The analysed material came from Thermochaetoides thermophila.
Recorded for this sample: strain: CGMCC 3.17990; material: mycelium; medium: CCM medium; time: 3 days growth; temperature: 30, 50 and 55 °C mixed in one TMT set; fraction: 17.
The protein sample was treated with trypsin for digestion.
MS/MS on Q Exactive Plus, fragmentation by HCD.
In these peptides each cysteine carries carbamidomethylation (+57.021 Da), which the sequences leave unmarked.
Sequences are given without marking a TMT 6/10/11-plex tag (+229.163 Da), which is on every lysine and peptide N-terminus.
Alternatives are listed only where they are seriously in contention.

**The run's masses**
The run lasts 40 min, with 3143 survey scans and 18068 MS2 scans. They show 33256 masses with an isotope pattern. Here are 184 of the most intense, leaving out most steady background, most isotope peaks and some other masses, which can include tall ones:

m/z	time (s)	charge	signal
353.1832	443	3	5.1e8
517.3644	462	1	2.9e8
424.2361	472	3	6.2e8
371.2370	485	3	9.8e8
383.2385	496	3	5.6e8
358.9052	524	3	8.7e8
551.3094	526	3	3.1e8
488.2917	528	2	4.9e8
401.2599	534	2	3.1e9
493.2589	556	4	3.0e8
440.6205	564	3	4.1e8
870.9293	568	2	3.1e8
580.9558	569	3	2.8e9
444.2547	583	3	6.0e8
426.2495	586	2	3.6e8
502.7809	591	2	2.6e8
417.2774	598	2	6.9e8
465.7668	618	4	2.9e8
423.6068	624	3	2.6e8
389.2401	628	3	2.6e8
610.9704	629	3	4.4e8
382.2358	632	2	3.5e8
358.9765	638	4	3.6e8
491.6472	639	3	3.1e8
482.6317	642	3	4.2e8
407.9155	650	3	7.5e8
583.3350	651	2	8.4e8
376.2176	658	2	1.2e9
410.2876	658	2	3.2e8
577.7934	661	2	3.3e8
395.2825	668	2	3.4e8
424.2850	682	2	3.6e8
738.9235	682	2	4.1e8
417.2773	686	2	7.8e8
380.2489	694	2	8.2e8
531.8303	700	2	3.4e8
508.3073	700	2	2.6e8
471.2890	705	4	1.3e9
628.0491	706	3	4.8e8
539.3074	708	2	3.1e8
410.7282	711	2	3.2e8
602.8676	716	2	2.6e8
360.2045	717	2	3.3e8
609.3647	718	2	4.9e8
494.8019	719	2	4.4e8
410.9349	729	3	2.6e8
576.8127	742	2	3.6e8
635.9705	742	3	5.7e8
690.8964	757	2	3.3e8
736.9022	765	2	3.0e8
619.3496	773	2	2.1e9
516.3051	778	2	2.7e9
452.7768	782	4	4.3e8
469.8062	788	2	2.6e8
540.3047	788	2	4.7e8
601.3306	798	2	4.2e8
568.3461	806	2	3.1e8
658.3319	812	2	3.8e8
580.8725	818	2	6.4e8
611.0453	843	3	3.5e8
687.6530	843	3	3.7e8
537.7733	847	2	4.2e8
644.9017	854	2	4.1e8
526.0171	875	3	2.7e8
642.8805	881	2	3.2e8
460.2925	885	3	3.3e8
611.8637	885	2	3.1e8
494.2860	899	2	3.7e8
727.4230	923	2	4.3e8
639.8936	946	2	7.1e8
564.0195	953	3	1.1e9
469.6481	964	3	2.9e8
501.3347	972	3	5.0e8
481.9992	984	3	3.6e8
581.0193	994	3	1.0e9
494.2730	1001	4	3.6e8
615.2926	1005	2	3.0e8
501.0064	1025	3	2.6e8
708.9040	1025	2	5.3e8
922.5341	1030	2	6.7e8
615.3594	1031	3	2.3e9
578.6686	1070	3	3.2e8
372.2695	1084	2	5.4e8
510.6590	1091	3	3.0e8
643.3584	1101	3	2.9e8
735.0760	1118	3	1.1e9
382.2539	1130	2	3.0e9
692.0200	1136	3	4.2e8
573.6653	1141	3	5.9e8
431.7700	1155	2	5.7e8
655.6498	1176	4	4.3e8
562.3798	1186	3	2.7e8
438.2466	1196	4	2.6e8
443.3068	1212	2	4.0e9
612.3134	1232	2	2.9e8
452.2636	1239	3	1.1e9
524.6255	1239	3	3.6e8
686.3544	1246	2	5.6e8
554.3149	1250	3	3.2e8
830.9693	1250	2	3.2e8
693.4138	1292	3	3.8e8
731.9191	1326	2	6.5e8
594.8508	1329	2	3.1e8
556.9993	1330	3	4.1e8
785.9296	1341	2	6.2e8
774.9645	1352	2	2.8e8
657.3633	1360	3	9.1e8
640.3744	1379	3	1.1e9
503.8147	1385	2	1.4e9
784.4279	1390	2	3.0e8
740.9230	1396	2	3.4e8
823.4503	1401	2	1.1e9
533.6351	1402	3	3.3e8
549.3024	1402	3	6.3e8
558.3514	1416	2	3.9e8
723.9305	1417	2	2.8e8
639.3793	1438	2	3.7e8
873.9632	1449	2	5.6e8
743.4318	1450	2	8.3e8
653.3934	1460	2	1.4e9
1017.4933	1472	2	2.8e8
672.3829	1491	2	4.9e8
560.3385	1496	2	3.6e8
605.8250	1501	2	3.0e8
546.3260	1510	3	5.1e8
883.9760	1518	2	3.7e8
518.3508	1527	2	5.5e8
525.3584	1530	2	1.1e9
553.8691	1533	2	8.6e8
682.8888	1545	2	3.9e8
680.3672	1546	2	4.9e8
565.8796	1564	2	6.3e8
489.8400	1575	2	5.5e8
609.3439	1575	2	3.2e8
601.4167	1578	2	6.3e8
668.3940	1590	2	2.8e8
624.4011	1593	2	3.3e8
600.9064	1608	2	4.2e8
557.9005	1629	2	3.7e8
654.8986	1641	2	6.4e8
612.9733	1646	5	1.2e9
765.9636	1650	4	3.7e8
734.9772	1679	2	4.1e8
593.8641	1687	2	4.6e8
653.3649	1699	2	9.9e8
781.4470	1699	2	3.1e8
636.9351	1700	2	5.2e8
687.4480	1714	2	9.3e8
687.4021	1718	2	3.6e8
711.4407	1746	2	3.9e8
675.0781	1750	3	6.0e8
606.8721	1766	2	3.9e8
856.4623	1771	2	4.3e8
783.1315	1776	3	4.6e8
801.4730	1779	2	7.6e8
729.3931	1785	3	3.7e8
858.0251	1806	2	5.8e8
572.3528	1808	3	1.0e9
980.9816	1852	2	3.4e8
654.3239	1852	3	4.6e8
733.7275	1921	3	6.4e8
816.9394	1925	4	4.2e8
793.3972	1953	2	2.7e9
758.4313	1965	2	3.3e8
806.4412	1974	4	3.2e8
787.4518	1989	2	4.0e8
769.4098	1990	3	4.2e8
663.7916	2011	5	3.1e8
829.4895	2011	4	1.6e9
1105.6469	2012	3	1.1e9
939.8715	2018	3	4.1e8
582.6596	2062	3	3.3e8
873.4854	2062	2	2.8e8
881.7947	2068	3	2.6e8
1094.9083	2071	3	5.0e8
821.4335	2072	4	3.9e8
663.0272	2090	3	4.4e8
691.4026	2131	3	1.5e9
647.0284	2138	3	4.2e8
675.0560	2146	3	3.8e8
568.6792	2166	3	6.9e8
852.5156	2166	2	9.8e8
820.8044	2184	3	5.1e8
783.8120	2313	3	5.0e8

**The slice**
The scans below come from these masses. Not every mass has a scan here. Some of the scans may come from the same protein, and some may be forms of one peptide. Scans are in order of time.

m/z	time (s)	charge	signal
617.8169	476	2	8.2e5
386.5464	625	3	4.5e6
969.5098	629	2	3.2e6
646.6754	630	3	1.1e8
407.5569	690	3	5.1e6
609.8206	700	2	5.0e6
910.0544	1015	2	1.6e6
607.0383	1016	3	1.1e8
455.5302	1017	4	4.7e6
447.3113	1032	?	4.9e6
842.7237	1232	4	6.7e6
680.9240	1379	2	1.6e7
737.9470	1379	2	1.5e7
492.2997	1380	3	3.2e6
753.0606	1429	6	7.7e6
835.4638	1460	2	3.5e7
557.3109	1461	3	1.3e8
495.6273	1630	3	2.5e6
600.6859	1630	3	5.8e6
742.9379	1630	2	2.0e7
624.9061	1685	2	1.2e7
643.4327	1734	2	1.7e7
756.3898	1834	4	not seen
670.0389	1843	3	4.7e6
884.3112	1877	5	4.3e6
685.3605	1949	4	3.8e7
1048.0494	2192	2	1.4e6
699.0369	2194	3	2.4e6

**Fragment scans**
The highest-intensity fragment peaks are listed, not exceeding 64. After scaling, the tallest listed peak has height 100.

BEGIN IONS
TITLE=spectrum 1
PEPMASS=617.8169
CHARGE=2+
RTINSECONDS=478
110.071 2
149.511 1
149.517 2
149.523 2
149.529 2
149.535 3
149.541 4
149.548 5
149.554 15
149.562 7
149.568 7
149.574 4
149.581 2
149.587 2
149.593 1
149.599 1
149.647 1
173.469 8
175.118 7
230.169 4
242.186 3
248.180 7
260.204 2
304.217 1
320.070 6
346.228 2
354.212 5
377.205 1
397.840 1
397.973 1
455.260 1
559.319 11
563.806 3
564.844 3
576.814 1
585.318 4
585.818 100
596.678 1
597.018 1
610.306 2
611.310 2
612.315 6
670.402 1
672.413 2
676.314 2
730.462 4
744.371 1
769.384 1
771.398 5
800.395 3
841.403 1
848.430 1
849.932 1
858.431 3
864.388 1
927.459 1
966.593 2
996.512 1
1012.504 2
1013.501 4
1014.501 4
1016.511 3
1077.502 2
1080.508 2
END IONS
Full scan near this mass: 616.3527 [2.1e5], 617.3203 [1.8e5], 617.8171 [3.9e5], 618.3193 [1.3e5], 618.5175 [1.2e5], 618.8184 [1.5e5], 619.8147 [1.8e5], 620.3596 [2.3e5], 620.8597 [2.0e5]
Peak assignments:
175.118  y_1
559.319  y_5
771.398  y_7
858.431  y_8
377.205  b_1
676.314  b_4
864.388  b_6
354.212  y_3-NH3
455.260  y_4-NH3
841.403  y_8-NH3
612.315  b_4-CH4SO
800.395  b_6-CH4SO
996.512  b_8-CH4SO
585.818  parent-CH4SO 2+
230.169  cleaved tag
Proposed sequence: M(ox)SPDSTPVR
Posterior probability: 0.90
Source protein: DUF1772 domain-containing protein (CTHT_0056090, G0SC64, Chaetomium thermophilum)

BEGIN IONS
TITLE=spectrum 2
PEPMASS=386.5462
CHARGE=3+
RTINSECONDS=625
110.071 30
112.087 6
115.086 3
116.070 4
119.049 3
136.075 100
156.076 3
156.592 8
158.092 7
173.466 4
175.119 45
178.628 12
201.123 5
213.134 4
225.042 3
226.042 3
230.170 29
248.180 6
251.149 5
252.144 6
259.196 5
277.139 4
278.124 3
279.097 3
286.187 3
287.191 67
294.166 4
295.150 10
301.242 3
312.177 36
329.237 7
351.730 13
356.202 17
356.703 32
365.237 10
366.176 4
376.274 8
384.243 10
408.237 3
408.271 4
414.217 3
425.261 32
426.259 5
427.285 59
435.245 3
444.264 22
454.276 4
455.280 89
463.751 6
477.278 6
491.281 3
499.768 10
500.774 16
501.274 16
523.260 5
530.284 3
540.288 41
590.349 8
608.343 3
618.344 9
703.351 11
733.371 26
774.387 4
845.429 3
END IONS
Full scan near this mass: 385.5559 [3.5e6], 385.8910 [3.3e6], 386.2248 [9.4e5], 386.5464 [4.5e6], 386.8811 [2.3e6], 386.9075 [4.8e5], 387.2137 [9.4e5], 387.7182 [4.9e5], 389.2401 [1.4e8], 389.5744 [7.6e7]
Peak assignments:
175.119  y_1
312.177  y_2
156.592  y_2 2+
425.261  y_3
213.134  y_3 2+
540.288  y_4
703.351  y_5
774.387  y_6
287.191  b_1
384.243  b_2
455.280  b_3
618.344  b_4
733.371  b_5
158.092  y_1-NH3
294.166  y_2-H2O
295.150  y_2-NH3
408.237  y_3-NH3
523.260  y_4-NH3
259.196  a_1
427.285  a_3
590.349  a_4
251.149  int(IH)
279.097  int(YD)
366.176  int(DIH)
110.071  imm H
112.087  imm R-NH3
136.075  imm Y
230.170  cleaved tag
Proposed sequence: GPAYDIHR
Posterior probability: 0.99
Source protein: CobW/HypB/UreG nucleotide-binding domain-containing protein (CTHT_0033040, G0S5I1, Chaetomium thermophilum)

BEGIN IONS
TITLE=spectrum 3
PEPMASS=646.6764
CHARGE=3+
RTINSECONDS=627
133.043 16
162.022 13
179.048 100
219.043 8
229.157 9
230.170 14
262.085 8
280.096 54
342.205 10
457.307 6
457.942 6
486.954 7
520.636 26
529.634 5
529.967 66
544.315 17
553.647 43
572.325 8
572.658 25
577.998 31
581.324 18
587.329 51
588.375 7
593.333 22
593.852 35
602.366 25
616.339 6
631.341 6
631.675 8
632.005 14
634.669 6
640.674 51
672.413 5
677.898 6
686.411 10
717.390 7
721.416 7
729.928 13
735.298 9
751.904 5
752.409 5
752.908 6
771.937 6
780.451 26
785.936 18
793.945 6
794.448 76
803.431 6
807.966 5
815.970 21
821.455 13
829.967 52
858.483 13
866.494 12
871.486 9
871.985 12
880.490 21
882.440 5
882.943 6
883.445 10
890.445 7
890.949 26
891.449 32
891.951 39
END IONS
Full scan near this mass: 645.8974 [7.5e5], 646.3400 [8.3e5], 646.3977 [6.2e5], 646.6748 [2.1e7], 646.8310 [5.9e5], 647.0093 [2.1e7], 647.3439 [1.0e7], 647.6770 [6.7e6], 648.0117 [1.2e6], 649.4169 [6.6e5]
Peak assignments:
179.048  y_1
280.096  y_2
735.298  y_7
457.307  b_2
229.157  b_2 2+
342.205  b_4 2+
602.366  b_6 2+
686.411  b_8 2+
729.928  b_9 2+
794.448  b_10 2+
829.967  b_11 2+
880.490  b_12 2+
262.085  y_2-H2O
593.852  b_6-NH3 2+
677.898  b_8-NH3 2+
721.416  b_9-NH3 2+
785.936  b_10-NH3 2+
821.455  b_11-NH3 2+
871.486  b_12-H2O 2+
871.985  b_12-NH3 2+
640.674  parent-H2O 3+
133.043  imm C(cam)
230.170  cleaved tag
Proposed sequence: ARPEYKPASEATC
Posterior probability: 0.99
Source protein: RNA helicase (CTHT_0052410, G0SDN5, Chaetomium thermophilum)

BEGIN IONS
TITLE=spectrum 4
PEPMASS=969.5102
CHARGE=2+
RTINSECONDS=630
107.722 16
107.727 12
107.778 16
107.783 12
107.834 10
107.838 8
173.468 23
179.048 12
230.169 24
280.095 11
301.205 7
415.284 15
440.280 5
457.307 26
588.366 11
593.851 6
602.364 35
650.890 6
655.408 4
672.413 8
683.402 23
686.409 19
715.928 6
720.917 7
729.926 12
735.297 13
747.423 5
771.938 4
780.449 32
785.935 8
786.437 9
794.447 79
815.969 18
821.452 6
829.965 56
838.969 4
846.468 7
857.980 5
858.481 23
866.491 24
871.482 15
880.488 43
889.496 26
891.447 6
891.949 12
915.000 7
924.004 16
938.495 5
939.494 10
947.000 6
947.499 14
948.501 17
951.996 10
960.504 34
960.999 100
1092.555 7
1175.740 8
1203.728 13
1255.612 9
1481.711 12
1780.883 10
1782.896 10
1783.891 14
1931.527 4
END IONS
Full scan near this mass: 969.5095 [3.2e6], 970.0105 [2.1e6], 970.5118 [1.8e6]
The same neutral mass as scan 3, in a different charge state and at about the same time. Shared peaks include scan 3's b_8 2+, b_9 2+, b_10 2+, b_11 2+, b_12 2+, y_1, y_2 and y_7.
Peak assignments:
179.048  y_1
280.095  y_2
735.297  y_7
1092.555  y_8
1255.612  y_9
1481.711  y_11
301.205  b_1
457.307  b_2
683.402  b_4
846.468  b_5
1203.728  b_6
602.364  b_6 2+
650.890  b_7 2+
686.409  b_8 2+
729.926  b_9 2+
794.447  b_10 2+
829.965  b_11 2+
880.488  b_12 2+
440.280  b_2-NH3
593.851  b_6-NH3 2+
720.917  b_9-H2O 2+
785.935  b_10-NH3 2+
821.452  b_11-NH3 2+
871.482  b_12-H2O 2+
655.408  a_4
960.504  parent-H2O 2+
960.999  parent-NH3 2+
747.423  int(PEYK)
230.169  cleaved tag
786.437  b_10-NH3 2+ isotope
Proposed sequence: ARPEYKPASEATC
Posterior probability: 0.99
Source protein: RNA helicase (CTHT_0052410, G0SDN5, Chaetomium thermophilum)

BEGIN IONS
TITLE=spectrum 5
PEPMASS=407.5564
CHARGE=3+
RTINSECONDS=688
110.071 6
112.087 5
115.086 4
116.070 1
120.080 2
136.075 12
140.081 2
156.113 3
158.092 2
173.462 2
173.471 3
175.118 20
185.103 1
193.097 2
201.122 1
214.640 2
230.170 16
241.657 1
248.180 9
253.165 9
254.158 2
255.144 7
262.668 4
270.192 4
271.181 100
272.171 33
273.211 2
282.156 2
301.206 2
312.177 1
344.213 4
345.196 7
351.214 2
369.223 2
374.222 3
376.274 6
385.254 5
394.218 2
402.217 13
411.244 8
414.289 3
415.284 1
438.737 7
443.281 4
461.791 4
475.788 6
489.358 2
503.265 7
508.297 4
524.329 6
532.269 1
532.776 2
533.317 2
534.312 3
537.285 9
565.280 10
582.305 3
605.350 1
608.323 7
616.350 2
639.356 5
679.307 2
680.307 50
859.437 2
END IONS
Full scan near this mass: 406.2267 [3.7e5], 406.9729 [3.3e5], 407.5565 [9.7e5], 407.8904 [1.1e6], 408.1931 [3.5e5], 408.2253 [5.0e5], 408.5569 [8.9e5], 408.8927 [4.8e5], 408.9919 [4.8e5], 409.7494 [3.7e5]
Peak assignments:
175.118  y_1
272.171  y_2
214.640  y_3 2+
271.181  y_4 2+
438.737  y_7 2+
345.196  b_1
402.217  b_2
565.280  b_3
680.307  b_4
158.092  y_1-NH3
255.144  y_2-NH3
411.244  y_3-NH3
524.329  y_4-NH3
262.668  y_4-NH3 2+
639.356  y_5-NH3
859.437  y_7-NH3
374.222  a_2
537.285  a_3
270.192  int(LR)
112.087  imm R-NH3
136.075  imm Y
230.170  cleaved tag
Proposed sequence: N(deam)GYDLRPR
Posterior probability: 0.99
Source protein: Chitin synthase (CTHT_0051660, G0SDG1, Chaetomium thermophilum)

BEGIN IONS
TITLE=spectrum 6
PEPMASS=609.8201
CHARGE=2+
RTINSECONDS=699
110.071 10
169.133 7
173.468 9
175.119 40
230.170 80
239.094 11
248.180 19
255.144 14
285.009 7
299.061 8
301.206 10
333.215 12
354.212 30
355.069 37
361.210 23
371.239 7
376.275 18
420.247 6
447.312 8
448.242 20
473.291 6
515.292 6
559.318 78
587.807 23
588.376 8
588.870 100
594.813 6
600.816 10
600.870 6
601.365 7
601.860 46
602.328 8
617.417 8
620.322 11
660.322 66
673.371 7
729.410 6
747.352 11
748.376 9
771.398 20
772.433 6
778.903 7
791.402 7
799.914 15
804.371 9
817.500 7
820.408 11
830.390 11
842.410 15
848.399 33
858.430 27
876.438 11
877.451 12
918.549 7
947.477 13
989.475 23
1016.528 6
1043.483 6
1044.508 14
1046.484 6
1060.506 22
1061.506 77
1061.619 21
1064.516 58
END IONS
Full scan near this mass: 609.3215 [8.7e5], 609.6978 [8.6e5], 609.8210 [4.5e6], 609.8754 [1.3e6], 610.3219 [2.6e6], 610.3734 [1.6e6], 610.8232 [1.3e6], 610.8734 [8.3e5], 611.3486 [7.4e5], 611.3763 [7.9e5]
Against scan 1, this peptide measures about 15.99 Da lighter. Recurring here: that scan's y_1, y_5, y_7 and y_8. Shifted by that mass: scan 1's b_1 to 361.210, b_4 to 660.322, b_6 to 848.399.
Peak assignments:
175.119  y_1
371.239  y_3
559.318  y_5
771.398  y_7
858.430  y_8
361.210  b_1
448.242  b_2
660.322  b_4
747.352  b_5
848.399  b_6
354.212  y_3-NH3
830.390  b_6-H2O
333.215  a_1
420.247  a_2
820.408  a_6
600.816  parent-H2O 2+
230.170  cleaved tag
Proposed sequence: MSPDSTPVR
Posterior probability: 0.99
Source protein: DUF1772 domain-containing protein (CTHT_0056090, G0SC64, Chaetomium thermophilum)

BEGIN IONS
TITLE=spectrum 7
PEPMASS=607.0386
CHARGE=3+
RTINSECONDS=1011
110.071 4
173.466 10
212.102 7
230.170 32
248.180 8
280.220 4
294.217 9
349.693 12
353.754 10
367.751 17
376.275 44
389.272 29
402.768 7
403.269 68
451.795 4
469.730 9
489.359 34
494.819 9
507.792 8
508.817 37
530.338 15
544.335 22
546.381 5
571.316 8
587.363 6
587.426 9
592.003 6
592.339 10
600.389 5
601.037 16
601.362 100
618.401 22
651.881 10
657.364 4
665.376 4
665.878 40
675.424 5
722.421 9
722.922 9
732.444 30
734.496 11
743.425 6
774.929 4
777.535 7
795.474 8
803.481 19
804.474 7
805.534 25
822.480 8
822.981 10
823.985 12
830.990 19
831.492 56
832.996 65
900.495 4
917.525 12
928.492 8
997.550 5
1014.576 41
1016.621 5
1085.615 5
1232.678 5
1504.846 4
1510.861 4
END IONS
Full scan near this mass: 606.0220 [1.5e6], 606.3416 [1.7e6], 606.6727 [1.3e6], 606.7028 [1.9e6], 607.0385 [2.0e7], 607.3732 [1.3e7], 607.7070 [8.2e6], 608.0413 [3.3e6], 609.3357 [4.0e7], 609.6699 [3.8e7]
Peak assignments:
376.275  y_1
489.359  y_2
618.401  y_3
732.444  y_4
803.481  y_5
917.525  y_6
1014.576  y_7
507.792  y_7 2+
1085.615  y_8
1232.678  y_9
587.426  b_1
294.217  b_1 2+
734.496  b_2
367.751  b_2 2+
805.534  b_3
403.269  b_3 2+
451.795  b_4 2+
1016.621  b_5
508.817  b_5 2+
544.335  b_6 2+
601.362  b_7 2+
665.878  b_8 2+
722.421  b_9 2+
600.389  y_3-H2O
900.495  y_6-NH3
997.550  y_7-NH3
657.364  b_8-NH3 2+
777.535  a_3
601.037  parent-H2O 3+
212.102  int(PN)
230.170  cleaved tag
722.922  b_9 2+ isotope
Proposed sequence: KFAPNANEIK
Posterior probability: 0.99
Source protein: RNA helicase (CTHT_0052410, G0SDN5, Chaetomium thermophilum)

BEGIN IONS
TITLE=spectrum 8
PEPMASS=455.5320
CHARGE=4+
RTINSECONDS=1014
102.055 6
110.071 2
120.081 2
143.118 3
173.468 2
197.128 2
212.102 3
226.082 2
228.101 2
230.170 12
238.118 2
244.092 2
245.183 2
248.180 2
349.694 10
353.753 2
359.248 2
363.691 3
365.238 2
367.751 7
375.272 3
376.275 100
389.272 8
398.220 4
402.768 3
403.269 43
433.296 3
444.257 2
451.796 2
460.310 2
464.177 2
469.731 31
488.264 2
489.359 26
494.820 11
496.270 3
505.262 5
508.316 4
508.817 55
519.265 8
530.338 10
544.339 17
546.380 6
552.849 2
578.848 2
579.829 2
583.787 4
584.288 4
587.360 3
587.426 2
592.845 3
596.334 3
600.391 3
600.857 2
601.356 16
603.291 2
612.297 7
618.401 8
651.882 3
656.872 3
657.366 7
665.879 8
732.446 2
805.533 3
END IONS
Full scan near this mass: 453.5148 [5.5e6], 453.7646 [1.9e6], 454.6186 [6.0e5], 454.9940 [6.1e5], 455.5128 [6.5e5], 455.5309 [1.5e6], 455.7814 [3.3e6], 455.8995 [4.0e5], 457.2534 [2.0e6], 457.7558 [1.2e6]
Same neutral mass as scan 7, in a different charge state and at about the same time. Recurring here: that scan's b_5 2+, b_6 2+, b_7 2+, b_8 2+, y_1, y_2, y_3 and y_4.
Peak assignments:
376.275  y_1
489.359  y_2
245.183  y_2 2+
618.401  y_3
732.446  y_4
587.426  b_1
367.751  b_2 2+
805.533  b_3
403.269  b_3 2+
451.796  b_4 2+
508.817  b_5 2+
544.339  b_6 2+
601.356  b_7 2+
665.879  b_8 2+
359.248  y_1-NH3
600.391  y_3-H2O
592.845  b_7-NH3 2+
656.872  b_8-H2O 2+
657.366  b_8-NH3 2+
212.102  int(PN)
226.082  int(NE-H2O)
244.092  int(NE)
102.055  imm E
120.081  imm F
230.170  cleaved tag
Proposed sequence: KFAPNANEIK
Posterior probability: 0.99
Source protein: RNA helicase (CTHT_0052410, G0SDN5, Chaetomium thermophilum)

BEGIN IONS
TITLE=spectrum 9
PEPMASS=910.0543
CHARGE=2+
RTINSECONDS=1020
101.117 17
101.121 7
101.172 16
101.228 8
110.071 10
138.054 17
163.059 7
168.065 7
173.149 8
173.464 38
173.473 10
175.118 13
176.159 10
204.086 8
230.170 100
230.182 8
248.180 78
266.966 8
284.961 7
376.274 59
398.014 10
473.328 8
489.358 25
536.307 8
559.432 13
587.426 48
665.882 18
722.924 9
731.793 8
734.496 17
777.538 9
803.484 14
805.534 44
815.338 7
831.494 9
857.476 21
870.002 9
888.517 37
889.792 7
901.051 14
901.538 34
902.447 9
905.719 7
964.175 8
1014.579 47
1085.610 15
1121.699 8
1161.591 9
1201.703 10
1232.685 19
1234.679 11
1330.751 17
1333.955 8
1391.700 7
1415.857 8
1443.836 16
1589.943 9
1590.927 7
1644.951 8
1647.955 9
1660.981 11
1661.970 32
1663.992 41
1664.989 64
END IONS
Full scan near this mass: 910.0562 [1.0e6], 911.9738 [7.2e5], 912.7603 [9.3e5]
Same neutral mass as scan 7, at another charge and at about the same time. The peaks in common include scan 7's b_3, b_8 2+, y_1, y_2, y_5, y_7, y_8 and y_9.
Peak assignments:
376.274  y_1
489.358  y_2
803.484  y_5
1014.579  y_7
1085.610  y_8
1232.685  y_9
587.426  b_1
734.496  b_2
805.534  b_3
1201.703  b_7
1330.751  b_8
665.882  b_8 2+
1443.836  b_9
559.432  a_1
777.538  a_3
901.051  parent-H2O 2+
901.538  parent-NH3 2+
230.170  cleaved tag
Proposed sequence: KFAPNANEIK
Posterior probability: 0.99
Source protein: RNA helicase (CTHT_0052410, G0SDN5, Chaetomium thermophilum)

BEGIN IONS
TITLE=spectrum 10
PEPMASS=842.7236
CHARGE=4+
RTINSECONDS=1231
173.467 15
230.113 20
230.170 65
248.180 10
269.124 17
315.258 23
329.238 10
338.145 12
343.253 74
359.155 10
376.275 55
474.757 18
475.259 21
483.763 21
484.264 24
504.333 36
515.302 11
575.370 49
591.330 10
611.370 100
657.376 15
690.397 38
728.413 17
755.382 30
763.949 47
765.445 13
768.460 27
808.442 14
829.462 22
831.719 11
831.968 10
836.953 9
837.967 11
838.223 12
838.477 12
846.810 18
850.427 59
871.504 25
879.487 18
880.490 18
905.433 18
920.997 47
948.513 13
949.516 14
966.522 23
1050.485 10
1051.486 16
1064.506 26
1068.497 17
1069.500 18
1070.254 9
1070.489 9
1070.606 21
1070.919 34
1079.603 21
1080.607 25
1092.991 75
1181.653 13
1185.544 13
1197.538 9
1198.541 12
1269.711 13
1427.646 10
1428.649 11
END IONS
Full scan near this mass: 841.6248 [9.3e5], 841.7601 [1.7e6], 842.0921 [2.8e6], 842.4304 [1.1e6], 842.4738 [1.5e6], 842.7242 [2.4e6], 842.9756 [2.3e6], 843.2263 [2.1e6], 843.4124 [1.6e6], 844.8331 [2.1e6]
Peak assignments:
755.382  y_6
1064.506  y_9
808.442  y_12 2+
836.953  y_13 2+
920.997  y_15 2+
1269.711  y_20 2+
846.810  y_20 3+
880.490  y_21 3+
329.238  b_1
515.302  b_3
657.376  b_5
728.413  b_6
829.462  b_7
763.949  b_12 2+
768.460  b_18 3+
871.504  b_21 3+
837.967  parent-H2O 4+
838.223  parent-NH3 4+
230.170  cleaved tag
838.477  parent-NH3 4+ isotope
Proposed sequence: VGEAAATPATAKPAGPPKPPDFQFSAR as its M+1 isotope
Posterior probability: 0.90
Source protein: Putative pre-mRNA splicing factor (CTHT_0011550, G0S0X2, Chaetomium thermophilum)

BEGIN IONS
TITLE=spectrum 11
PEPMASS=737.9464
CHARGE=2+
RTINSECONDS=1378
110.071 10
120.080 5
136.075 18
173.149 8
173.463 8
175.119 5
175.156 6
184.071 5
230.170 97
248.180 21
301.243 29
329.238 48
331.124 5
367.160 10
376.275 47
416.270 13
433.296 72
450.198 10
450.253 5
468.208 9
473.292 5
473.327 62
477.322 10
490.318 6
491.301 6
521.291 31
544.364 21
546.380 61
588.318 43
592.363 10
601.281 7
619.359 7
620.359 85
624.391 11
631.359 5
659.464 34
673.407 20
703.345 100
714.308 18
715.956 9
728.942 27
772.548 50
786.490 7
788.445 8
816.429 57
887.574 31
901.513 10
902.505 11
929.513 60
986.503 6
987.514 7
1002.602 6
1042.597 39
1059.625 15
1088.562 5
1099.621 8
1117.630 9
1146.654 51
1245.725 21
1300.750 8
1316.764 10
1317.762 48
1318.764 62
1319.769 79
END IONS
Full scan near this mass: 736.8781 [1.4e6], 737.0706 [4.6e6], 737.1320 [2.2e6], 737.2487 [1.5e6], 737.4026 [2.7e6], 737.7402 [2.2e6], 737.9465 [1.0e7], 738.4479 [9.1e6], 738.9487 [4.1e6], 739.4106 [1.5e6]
Peak assignments:
376.275  y_1
433.296  y_2
546.380  y_3
659.464  y_4
772.548  y_5
887.574  y_6
1002.602  y_7
1059.625  y_8
1146.654  y_9
329.238  b_1
416.270  b_2
473.292  b_3
588.318  b_4
703.345  b_5
816.429  b_6
929.513  b_7
1042.597  b_8
1099.621  b_9
301.243  a_1
901.513  a_7
728.942  parent-H2O 2+
230.170  cleaved tag
Proposed sequence: VSGDDIIIGK
Posterior probability: 0.99
Source protein: DNA-directed RNA polymerase subunit beta (CTHT_0045510, G0S9E0, Chaetomium thermophilum)
Probable co-eluting peptide: GYAVPPGDTYTAIEAPK (3+, m/z 736.73): b_2 450.253, y_2 473.327, b_3 521.291, y_3 544.364, b_4 620.359, y_4 673.407, y_5 786.490

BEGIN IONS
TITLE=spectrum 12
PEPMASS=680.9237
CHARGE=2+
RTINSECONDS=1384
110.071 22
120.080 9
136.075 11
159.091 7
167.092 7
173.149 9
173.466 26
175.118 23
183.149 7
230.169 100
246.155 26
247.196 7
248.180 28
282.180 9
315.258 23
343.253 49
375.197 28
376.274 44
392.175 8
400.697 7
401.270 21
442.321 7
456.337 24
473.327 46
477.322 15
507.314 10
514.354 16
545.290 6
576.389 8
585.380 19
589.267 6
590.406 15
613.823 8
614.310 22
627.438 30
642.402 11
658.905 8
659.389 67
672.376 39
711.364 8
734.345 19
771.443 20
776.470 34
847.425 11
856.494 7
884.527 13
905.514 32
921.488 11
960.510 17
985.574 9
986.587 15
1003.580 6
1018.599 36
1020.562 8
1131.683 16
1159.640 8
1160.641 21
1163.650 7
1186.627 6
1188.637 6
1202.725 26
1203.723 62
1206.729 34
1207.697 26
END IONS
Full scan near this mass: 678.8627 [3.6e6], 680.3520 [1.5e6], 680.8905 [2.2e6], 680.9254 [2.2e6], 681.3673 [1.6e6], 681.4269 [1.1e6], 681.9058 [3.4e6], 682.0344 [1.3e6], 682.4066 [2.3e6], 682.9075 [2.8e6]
Peak assignments:
376.274  y_1
477.322  y_2
590.406  y_3
776.470  y_5
905.514  y_6
1018.599  y_7
343.253  b_1
456.337  b_2
585.380  b_3
642.402  b_4
771.443  b_5
884.527  b_6
985.574  b_7
315.258  a_1
230.169  cleaved tag
Proposed sequence: LIEGELTK
Posterior probability: 0.99
Source protein: Uncharacterized protein (CTHT_0048400, G0SB01, Chaetomium thermophilum)

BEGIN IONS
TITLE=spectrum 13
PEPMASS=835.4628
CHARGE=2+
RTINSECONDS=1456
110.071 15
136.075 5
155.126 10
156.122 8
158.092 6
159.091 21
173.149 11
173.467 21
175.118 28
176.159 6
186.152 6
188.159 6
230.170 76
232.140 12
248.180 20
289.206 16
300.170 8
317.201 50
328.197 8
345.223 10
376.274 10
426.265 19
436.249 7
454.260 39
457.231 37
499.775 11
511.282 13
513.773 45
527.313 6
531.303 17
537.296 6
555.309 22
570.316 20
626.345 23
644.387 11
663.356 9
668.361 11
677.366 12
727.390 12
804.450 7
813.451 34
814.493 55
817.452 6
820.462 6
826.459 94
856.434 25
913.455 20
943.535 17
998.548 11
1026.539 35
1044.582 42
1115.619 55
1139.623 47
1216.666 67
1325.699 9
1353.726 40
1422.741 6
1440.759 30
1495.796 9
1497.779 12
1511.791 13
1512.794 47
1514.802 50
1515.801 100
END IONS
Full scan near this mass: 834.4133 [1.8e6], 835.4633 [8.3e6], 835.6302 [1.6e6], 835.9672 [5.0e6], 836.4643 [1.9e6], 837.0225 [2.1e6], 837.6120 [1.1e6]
Peak assignments:
175.118  y_1
232.140  y_2
345.223  y_3
531.303  y_4
644.387  y_5
814.493  y_7
943.535  y_8
1044.582  y_9
1115.619  y_10
1216.666  y_11
1353.726  y_12
677.366  y_12 2+
317.201  b_1
454.260  b_2
555.309  b_3
626.345  b_4
727.390  b_5
856.434  b_6
913.455  b_7
457.231  b_7 2+
1026.539  b_8
513.773  b_8 2+
1139.623  b_9
570.316  b_9 2+
1325.699  b_10
663.356  b_10 2+
1495.796  b_12
158.092  y_1-NH3
328.197  y_3-NH3
668.361  y_12-H2O 2+
436.249  b_2-H2O
537.296  b_3-H2O
289.206  a_1
426.265  a_2
527.313  a_3
998.548  a_8
826.459  parent-H2O 2+
300.170  int(LW)
110.071  imm H
159.091  imm W
230.170  cleaved tag
Proposed sequence: SHTATEGLLWLGR
Posterior probability: 0.99
Source protein: Putative glycolipid transporter protein (CTHT_0030870, G0S465, Chaetomium thermophilum)

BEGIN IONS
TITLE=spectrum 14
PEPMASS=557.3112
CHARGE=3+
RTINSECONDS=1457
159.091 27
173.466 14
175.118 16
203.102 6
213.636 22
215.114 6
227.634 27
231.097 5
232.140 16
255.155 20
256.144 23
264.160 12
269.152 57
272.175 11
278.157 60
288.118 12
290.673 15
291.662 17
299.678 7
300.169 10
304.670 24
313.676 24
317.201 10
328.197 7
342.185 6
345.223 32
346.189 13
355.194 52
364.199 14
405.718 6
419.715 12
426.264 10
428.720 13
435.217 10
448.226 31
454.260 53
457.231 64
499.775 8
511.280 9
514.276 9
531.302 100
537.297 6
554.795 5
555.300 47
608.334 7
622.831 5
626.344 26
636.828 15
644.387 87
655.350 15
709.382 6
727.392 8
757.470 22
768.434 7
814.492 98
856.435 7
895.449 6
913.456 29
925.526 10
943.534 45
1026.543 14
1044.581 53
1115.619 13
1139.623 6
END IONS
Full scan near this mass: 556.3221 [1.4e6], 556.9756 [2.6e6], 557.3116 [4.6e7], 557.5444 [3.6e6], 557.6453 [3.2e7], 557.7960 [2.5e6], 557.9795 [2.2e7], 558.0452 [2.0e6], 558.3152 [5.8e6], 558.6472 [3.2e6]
The same neutral mass as scan 13, in a different charge state and at about the same time. Shared peaks include scan 13's y_2, y_3, y_4, y_5, y_7, y_8, y_9 and y_10.
Peak assignments:
175.118  y_1
232.140  y_2
345.223  y_3
531.302  y_4
644.387  y_5
757.470  y_6
814.492  y_7
943.534  y_8
1044.581  y_9
1115.619  y_10
317.201  b_1
454.260  b_2
227.634  b_2 2+
278.157  b_3 2+
626.344  b_4
313.676  b_4 2+
727.392  b_5
364.199  b_5 2+
856.435  b_6
428.720  b_6 2+
913.456  b_7
457.231  b_7 2+
1026.543  b_8
1139.623  b_9
215.114  y_2-NH3
328.197  y_3-NH3
514.276  y_4-NH3
925.526  y_8-H2O
537.297  b_3-H2O
269.152  b_3-H2O 2+
608.334  b_4-H2O
304.670  b_4-H2O 2+
709.382  b_5-H2O
355.194  b_5-H2O 2+
419.715  b_6-H2O 2+
895.449  b_7-H2O
448.226  b_7-H2O 2+
426.264  a_2
203.102  int(TE-CO)
231.097  int(TE)
272.175  int(LW-CO)
288.118  int(TEG)
300.169  int(LW)
159.091  imm W
Proposed sequence: SHTATEGLLWLGR
Posterior probability: 0.99
Source protein: Putative glycolipid transporter protein (CTHT_0030870, G0S465, Chaetomium thermophilum)

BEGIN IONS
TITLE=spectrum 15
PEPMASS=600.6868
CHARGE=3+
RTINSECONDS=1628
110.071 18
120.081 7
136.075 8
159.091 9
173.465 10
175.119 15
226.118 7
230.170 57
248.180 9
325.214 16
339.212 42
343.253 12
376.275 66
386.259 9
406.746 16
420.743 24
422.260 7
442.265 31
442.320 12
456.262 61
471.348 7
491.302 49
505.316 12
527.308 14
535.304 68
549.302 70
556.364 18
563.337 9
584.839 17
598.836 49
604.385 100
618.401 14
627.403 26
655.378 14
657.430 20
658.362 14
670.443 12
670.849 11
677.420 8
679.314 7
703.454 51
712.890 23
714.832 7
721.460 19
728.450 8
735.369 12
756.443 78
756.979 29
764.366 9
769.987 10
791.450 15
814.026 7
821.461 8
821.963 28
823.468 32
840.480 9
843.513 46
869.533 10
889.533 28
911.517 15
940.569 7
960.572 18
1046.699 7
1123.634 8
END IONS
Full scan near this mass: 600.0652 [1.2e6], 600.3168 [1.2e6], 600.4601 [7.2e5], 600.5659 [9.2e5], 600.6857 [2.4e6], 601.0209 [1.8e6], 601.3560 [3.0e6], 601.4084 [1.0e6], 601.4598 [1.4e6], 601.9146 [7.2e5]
Peak assignments: none made
Proposed sequence: unidentified

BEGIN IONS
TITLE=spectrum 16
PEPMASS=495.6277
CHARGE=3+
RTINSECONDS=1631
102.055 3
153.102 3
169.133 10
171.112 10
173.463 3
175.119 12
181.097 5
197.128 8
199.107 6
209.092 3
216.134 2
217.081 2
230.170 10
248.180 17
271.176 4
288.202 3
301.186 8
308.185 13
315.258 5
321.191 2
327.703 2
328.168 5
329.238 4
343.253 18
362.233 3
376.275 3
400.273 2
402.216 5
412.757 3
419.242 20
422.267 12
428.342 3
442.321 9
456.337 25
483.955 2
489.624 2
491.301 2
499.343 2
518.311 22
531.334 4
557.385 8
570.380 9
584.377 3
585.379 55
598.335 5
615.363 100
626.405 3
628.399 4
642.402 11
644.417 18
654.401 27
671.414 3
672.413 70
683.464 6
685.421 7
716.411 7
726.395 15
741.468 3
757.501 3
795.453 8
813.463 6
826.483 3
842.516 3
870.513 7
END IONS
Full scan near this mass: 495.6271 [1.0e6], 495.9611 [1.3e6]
Peak assignments:
175.119  y_1
288.202  y_2
419.242  y_3
518.311  y_4
615.363  y_5
308.185  y_5 2+
716.411  y_6
813.463  y_7
343.253  b_1
456.337  b_2
585.379  b_3
672.413  b_4
870.513  b_6
271.176  y_2-NH3
402.216  y_3-NH3
598.335  y_5-NH3
795.453  y_7-H2O
654.401  b_4-H2O
315.258  a_1
428.342  a_2
557.385  a_3
644.417  a_4
842.516  a_6
489.624  parent-H2O 3+
169.133  int(PV-CO)
171.112  int(PT-CO)
181.097  int(PT-H2O)
197.128  int(PV)
199.107  int(PT)
217.081  int(ES)
328.168  int(PVM)
102.055  imm E
230.170  cleaved tag
Proposed sequence: LLESPTPVMLR
Posterior probability: 0.99
Source protein: DUF1772 domain-containing protein (CTHT_0056090, G0SC64, Chaetomium thermophilum)

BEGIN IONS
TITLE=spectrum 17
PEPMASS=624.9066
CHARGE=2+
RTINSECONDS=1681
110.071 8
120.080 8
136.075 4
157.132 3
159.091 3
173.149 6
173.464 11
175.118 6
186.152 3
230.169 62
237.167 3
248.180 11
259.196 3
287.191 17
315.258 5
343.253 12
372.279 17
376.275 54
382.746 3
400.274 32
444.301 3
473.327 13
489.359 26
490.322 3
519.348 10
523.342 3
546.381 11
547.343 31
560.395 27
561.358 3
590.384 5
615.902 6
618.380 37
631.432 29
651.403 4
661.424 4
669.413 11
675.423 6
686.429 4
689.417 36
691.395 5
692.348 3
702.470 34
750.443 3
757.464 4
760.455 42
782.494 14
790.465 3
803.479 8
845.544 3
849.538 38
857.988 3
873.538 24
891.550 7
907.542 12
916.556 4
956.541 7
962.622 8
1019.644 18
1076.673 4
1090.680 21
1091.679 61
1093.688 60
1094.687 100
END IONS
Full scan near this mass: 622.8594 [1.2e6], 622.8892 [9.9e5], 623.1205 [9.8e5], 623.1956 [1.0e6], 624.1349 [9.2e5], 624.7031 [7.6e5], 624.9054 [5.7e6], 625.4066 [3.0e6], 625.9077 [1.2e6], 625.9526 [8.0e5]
Peak assignments:
376.275  y_1
489.359  y_2
560.395  y_3
631.432  y_4
702.470  y_5
849.538  y_6
962.622  y_7
287.191  b_1
400.274  b_2
547.343  b_3
618.380  b_4
689.417  b_5
760.455  b_6
873.538  b_7
259.196  a_1
372.279  a_2
519.348  a_3
590.384  a_4
661.424  a_5
845.544  a_7
615.902  parent-H2O 2+
120.080  imm F
230.169  cleaved tag
Proposed sequence: GLFAAALK
Posterior probability: 0.99
Source protein: Putative glycolipid transporter protein (CTHT_0030870, G0S465, Chaetomium thermophilum)

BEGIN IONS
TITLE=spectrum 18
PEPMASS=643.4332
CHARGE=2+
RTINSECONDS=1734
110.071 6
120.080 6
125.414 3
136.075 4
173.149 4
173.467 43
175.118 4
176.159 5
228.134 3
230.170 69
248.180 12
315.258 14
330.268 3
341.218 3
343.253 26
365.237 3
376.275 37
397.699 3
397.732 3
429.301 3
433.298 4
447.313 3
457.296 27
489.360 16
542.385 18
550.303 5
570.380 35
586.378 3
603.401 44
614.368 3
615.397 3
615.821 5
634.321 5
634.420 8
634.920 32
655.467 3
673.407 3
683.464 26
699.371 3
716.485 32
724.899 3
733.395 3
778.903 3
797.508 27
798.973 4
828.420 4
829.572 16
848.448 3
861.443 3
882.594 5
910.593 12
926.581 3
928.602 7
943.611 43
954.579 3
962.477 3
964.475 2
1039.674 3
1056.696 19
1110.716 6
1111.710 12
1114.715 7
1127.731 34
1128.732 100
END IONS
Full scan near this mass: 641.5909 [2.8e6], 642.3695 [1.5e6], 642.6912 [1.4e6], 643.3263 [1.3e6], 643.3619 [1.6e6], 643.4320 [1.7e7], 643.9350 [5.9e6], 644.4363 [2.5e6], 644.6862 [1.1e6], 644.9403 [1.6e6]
Peak assignments:
376.275  y_1
489.360  y_2
603.401  y_3
716.485  y_4
829.572  y_5
943.611  y_6
343.253  b_1
457.296  b_2
570.380  b_3
683.464  b_4
797.508  b_5
910.593  b_6
586.378  y_3-NH3
926.581  y_6-NH3
315.258  a_1
429.301  a_2
542.385  a_3
655.467  a_4
882.594  a_6
634.920  parent-NH3 2+
228.134  int(NL)
341.218  int(NLI)
230.170  cleaved tag
Proposed sequence: LNLINLK
Posterior probability: 0.99
Source protein: Uncharacterized protein (CTHT_0048400, G0SB01, Chaetomium thermophilum)

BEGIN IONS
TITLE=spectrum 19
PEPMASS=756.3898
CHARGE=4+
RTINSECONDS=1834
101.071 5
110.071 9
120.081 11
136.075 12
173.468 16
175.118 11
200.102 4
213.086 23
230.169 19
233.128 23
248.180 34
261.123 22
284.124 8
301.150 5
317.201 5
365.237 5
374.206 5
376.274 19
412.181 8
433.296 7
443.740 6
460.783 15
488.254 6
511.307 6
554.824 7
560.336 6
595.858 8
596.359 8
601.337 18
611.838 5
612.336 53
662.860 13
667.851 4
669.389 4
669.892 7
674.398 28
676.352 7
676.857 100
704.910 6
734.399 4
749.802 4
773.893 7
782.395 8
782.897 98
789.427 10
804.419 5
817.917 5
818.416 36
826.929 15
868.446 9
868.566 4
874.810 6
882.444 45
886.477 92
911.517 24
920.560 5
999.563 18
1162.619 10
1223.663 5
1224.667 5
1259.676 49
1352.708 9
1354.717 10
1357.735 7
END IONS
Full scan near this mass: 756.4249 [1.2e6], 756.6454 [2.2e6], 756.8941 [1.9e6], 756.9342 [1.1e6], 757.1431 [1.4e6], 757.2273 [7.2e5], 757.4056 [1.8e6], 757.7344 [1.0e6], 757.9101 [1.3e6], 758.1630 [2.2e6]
Peak assignments:
175.118  y_1
674.398  y_5
789.427  y_6
886.477  y_7
443.740  y_7 2+
999.563  y_8
1162.619  y_9
1259.676  y_10
920.560  b_4
460.783  b_4 2+
511.307  b_5 2+
554.824  b_6 2+
1223.663  b_7
612.336  b_7 2+
1352.708  b_8
676.857  b_8 2+
782.897  b_10 2+
818.416  b_11 2+
882.444  b_12 2+
826.929  y_14-H2O 2+
667.851  b_8-H2O 2+
773.893  b_10-H2O 2+
200.102  int(AQ)
213.086  int(PD)
233.128  int(PY-CO)
261.123  int(PY)
284.124  int(PDA)
374.206  int(PYL)
412.181  int(PDAQ)
101.071  imm Q
120.081  imm F
136.075  imm Y
230.169  cleaved tag
1224.667  b_7 isotope
Proposed sequence: KAFDTSDEPDAQPYLPDSILWR
Posterior probability: 0.99
Source protein: asparagine synthase (glutamine-hydrolyzing) (CTHT_0063130, G0SEB2, Chaetomium thermophilum)

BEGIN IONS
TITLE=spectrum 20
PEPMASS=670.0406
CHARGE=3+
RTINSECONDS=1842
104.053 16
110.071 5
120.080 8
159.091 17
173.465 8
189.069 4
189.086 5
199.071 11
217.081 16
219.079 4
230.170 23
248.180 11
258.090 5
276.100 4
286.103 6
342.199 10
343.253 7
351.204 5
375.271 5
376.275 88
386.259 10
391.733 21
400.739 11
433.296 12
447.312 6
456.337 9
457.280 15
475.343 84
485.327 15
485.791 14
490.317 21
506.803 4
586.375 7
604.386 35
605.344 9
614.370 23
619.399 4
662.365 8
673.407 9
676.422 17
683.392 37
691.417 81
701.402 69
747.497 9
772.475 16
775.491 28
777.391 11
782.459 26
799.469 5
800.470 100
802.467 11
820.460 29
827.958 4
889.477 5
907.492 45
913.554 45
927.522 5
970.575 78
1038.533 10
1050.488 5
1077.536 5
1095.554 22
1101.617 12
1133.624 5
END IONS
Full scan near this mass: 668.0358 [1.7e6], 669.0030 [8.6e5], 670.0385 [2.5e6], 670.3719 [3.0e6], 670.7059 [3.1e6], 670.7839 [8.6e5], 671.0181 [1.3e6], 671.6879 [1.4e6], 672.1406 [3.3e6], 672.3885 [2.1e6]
Peak assignments:
376.275  y_1
475.343  y_2
604.386  y_3
691.417  y_4
820.460  y_5
907.492  y_6
1038.533  y_7
1095.554  y_8
386.259  b_2
485.327  b_3
614.370  b_4
701.402  b_5
800.470  b_6
913.554  b_7
970.575  b_8
1101.617  b_9
586.375  y_3-H2O
673.407  y_4-H2O
889.477  y_6-H2O
1077.536  y_8-H2O
683.392  b_5-H2O
782.459  b_6-H2O
772.475  a_6
189.069  int(GM)
189.086  int(ES-CO)
199.071  int(ES-H2O)
217.081  int(ES)
219.079  int(MS)
258.090  int(GMS-H2O)
276.100  int(GMS)
104.053  imm M
230.170  cleaved tag
Proposed sequence: GVVESVLGMSESEVK
Posterior probability: 0.99
Source protein: Alpha-1,3/1,6-mannosyltransferase ALG2 (CTHT_0007110, G0RYL4, Chaetomium thermophilum)

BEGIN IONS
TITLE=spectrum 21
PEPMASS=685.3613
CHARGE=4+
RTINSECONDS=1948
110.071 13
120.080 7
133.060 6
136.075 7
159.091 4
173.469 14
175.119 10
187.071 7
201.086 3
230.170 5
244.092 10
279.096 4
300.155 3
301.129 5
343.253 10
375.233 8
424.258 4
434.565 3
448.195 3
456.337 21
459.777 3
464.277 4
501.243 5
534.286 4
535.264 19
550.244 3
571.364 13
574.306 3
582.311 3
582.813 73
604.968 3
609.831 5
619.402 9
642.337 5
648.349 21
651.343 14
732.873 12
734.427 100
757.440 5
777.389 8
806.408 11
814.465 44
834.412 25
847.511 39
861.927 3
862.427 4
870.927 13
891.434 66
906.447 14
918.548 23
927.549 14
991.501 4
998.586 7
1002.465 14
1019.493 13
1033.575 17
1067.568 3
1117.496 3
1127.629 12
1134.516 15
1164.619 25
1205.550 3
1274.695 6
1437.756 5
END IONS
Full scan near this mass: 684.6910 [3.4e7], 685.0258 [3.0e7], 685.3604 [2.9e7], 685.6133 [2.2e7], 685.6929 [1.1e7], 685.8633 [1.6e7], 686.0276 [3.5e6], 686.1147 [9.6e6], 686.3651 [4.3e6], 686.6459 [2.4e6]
Peak assignments: none made
Proposed sequence: no confident match
Seems to contain ions of: LIYDLADQGGELCSLR (3+, m/z 684.69): y_1 175.119, y_3 375.233, b_2 456.337, y_4 535.264, b_3 619.402, y_5 648.349, b_4 734.427, y_6 777.389, y_7 834.412, b_5 847.511, y_8 891.434, b_6 918.548, y_9 1019.493, b_7 1033.575, y_10 1134.516, y_11 1205.550

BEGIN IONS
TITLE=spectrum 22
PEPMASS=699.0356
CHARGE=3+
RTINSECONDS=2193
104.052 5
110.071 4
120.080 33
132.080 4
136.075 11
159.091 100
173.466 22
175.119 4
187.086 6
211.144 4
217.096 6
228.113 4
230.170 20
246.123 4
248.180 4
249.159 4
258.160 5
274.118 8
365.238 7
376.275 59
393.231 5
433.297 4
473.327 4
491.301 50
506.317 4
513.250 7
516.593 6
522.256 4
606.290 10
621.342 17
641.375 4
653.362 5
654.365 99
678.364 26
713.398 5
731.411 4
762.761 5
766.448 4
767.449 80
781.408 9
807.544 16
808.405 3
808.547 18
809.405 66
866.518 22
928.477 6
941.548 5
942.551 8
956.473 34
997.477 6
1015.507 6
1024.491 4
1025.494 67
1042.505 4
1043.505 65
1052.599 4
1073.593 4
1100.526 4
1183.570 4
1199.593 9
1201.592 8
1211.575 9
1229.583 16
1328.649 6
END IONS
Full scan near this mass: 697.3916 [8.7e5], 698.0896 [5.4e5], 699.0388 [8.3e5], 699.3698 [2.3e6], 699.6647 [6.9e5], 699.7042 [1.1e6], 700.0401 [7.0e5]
Peak assignments:
376.275  y_1
491.301  y_2
654.365  y_3
767.449  y_4
866.518  y_5
1052.599  y_6
393.231  b_1
506.317  b_2
621.342  b_3
678.364  b_4
809.405  b_5
956.473  b_6
1043.505  b_7
1229.583  b_8
1328.649  b_9
1025.494  b_7-H2O
1211.575  b_8-H2O
365.238  a_1
781.408  a_5
928.477  a_6
1015.507  a_7
1201.592  a_8
246.123  int(SW-CO)
274.118  int(SW)
104.052  imm M
120.080  imm F
136.075  imm Y
159.091  imm W
230.170  cleaved tag
Proposed sequence: YLDGMFSWVLYDK
Posterior probability: 0.99
Source protein: asparagine synthase (glutamine-hydrolyzing) (CTHT_0063130, G0SEB2, Chaetomium thermophilum)

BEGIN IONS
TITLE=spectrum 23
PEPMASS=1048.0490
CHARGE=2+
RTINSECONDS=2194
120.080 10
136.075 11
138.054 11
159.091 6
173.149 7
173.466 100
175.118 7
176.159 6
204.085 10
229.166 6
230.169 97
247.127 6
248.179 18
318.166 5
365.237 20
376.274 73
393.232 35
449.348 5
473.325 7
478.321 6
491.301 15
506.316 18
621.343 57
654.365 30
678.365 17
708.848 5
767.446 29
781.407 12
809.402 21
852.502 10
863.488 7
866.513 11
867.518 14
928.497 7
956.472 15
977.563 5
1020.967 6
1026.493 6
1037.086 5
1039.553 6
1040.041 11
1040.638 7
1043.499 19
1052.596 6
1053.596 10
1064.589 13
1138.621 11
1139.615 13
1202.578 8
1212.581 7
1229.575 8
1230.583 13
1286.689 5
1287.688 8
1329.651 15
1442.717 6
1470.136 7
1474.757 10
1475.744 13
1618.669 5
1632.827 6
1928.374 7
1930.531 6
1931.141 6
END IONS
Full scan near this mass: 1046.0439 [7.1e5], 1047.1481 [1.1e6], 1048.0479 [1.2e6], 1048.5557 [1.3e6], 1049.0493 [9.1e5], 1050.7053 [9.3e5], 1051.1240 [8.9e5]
Same neutral mass as scan 22, at another charge and at about the same time. Shared peaks include that scan's b_7, b_8, y_1, y_2, y_3, y_4, y_5 and y_6.
Peak assignments:
376.274  y_1
491.301  y_2
654.365  y_3
767.446  y_4
866.513  y_5
1052.596  y_6
1286.689  y_8
1474.757  y_10
393.232  b_1
506.316  b_2
621.343  b_3
678.365  b_4
809.402  b_5
956.472  b_6
1043.499  b_7
1229.575  b_8
365.237  a_1
478.321  a_2
781.407  a_5
120.080  imm F
136.075  imm Y
159.091  imm W
230.169  cleaved tag
1287.688  y_8 isotope
Proposed sequence: YLDGMFSWVLYDK
Posterior probability: 0.99
Source protein: asparagine synthase (glutamine-hydrolyzing) (CTHT_0063130, G0SEB2, Chaetomium thermophilum)

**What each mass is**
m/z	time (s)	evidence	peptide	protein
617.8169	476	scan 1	M(ox)SPDSTPVR	DUF1772 domain-containing protein (G0SC64)
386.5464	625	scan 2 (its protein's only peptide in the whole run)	GPAYDIHR	CobW/HypB/UreG nucleotide-binding domain-containing protein (G0S5I1) (rests on one peptide)
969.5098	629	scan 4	ARPEYKPASEATC	RNA helicase (G0SDN5)
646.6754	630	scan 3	ARPEYKPASEATC	RNA helicase (G0SDN5)
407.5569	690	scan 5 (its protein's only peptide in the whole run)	N(deam)GYDLRPR	Chitin synthase (G0SDG1) (rests on one peptide)
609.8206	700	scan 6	MSPDSTPVR	DUF1772 domain-containing protein (G0SC64)
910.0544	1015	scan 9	KFAPNANEIK	RNA helicase (G0SDN5)
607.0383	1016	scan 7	KFAPNANEIK	RNA helicase (G0SDN5)
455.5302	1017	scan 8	KFAPNANEIK	RNA helicase (G0SDN5)
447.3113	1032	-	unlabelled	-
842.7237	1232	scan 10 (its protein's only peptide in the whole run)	VGEAAATPATAKPAGPPKPPDFQFSAR as its M+1 isotope	Putative pre-mRNA splicing factor (G0S0X2) (rests on one peptide)
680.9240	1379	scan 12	LIEGELTK	Uncharacterized protein (G0SB01)
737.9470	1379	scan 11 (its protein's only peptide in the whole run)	VSGDDIIIGK	DNA-directed RNA polymerase subunit beta (G0S9E0) (rests on one peptide)
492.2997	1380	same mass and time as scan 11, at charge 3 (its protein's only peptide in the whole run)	VSGDDIIIGK	DNA-directed RNA polymerase subunit beta (G0S9E0) (rests on one peptide)
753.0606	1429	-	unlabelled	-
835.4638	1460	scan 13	SHTATEGLLWLGR	Putative glycolipid transporter protein (G0S465)
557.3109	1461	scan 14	SHTATEGLLWLGR	Putative glycolipid transporter protein (G0S465)
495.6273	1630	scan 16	LLESPTPVMLR	DUF1772 domain-containing protein (G0SC64)
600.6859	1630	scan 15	unlabelled	-
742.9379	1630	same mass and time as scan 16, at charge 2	LLESPTPVMLR	DUF1772 domain-containing protein (G0SC64)
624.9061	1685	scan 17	GLFAAALK	Putative glycolipid transporter protein (G0S465)
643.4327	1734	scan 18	LNLINLK	Uncharacterized protein (G0SB01)
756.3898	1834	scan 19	KAFDTSDEPDAQPYLPDSILWR	asparagine synthase (glutamine-hydrolyzing) (G0SEB2)
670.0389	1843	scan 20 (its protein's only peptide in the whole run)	GVVESVLGMSESEVK	Alpha-1,3/1,6-mannosyltransferase ALG2 (G0RYL4) (rests on one peptide)
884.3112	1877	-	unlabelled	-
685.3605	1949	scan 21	unlabelled	-
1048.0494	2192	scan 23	YLDGMFSWVLYDK	asparagine synthase (glutamine-hydrolyzing) (G0SEB2)
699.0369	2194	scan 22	YLDGMFSWVLYDK	asparagine synthase (glutamine-hydrolyzing) (G0SEB2)

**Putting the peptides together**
- Scans 1, 6 and 16: 2 peptides of DUF1772 domain-containing protein (CTHT_0056090, G0SC64, Chaetomium thermophilum). These scans cover residues 1-9 and 37-47 of its 185 residues.
- Scans 3, 4, 7, 8 and 9: 2 peptides of RNA helicase (CTHT_0052410, G0SDN5, Chaetomium thermophilum). These scans cover residues 366-375 and 568-580 of its 580 residues.
- Scans 12 and 18: 2 peptides of Uncharacterized protein (CTHT_0048400, G0SB01, Chaetomium thermophilum). These scans cover residues 79-86 and 334-340 of its 427 residues.
- Scans 13, 14 and 17: 2 peptides of Putative glycolipid transporter protein (CTHT_0030870, G0S465, Chaetomium thermophilum). These scans cover residues 96-108 and 150-157 of its 206 residues.
- Scans 19, 22 and 23: 2 peptides of asparagine synthase (glutamine-hydrolyzing) (CTHT_0063130, G0SEB2, Chaetomium thermophilum). These scans cover residues 107-119 and 450-471 of its 565 residues.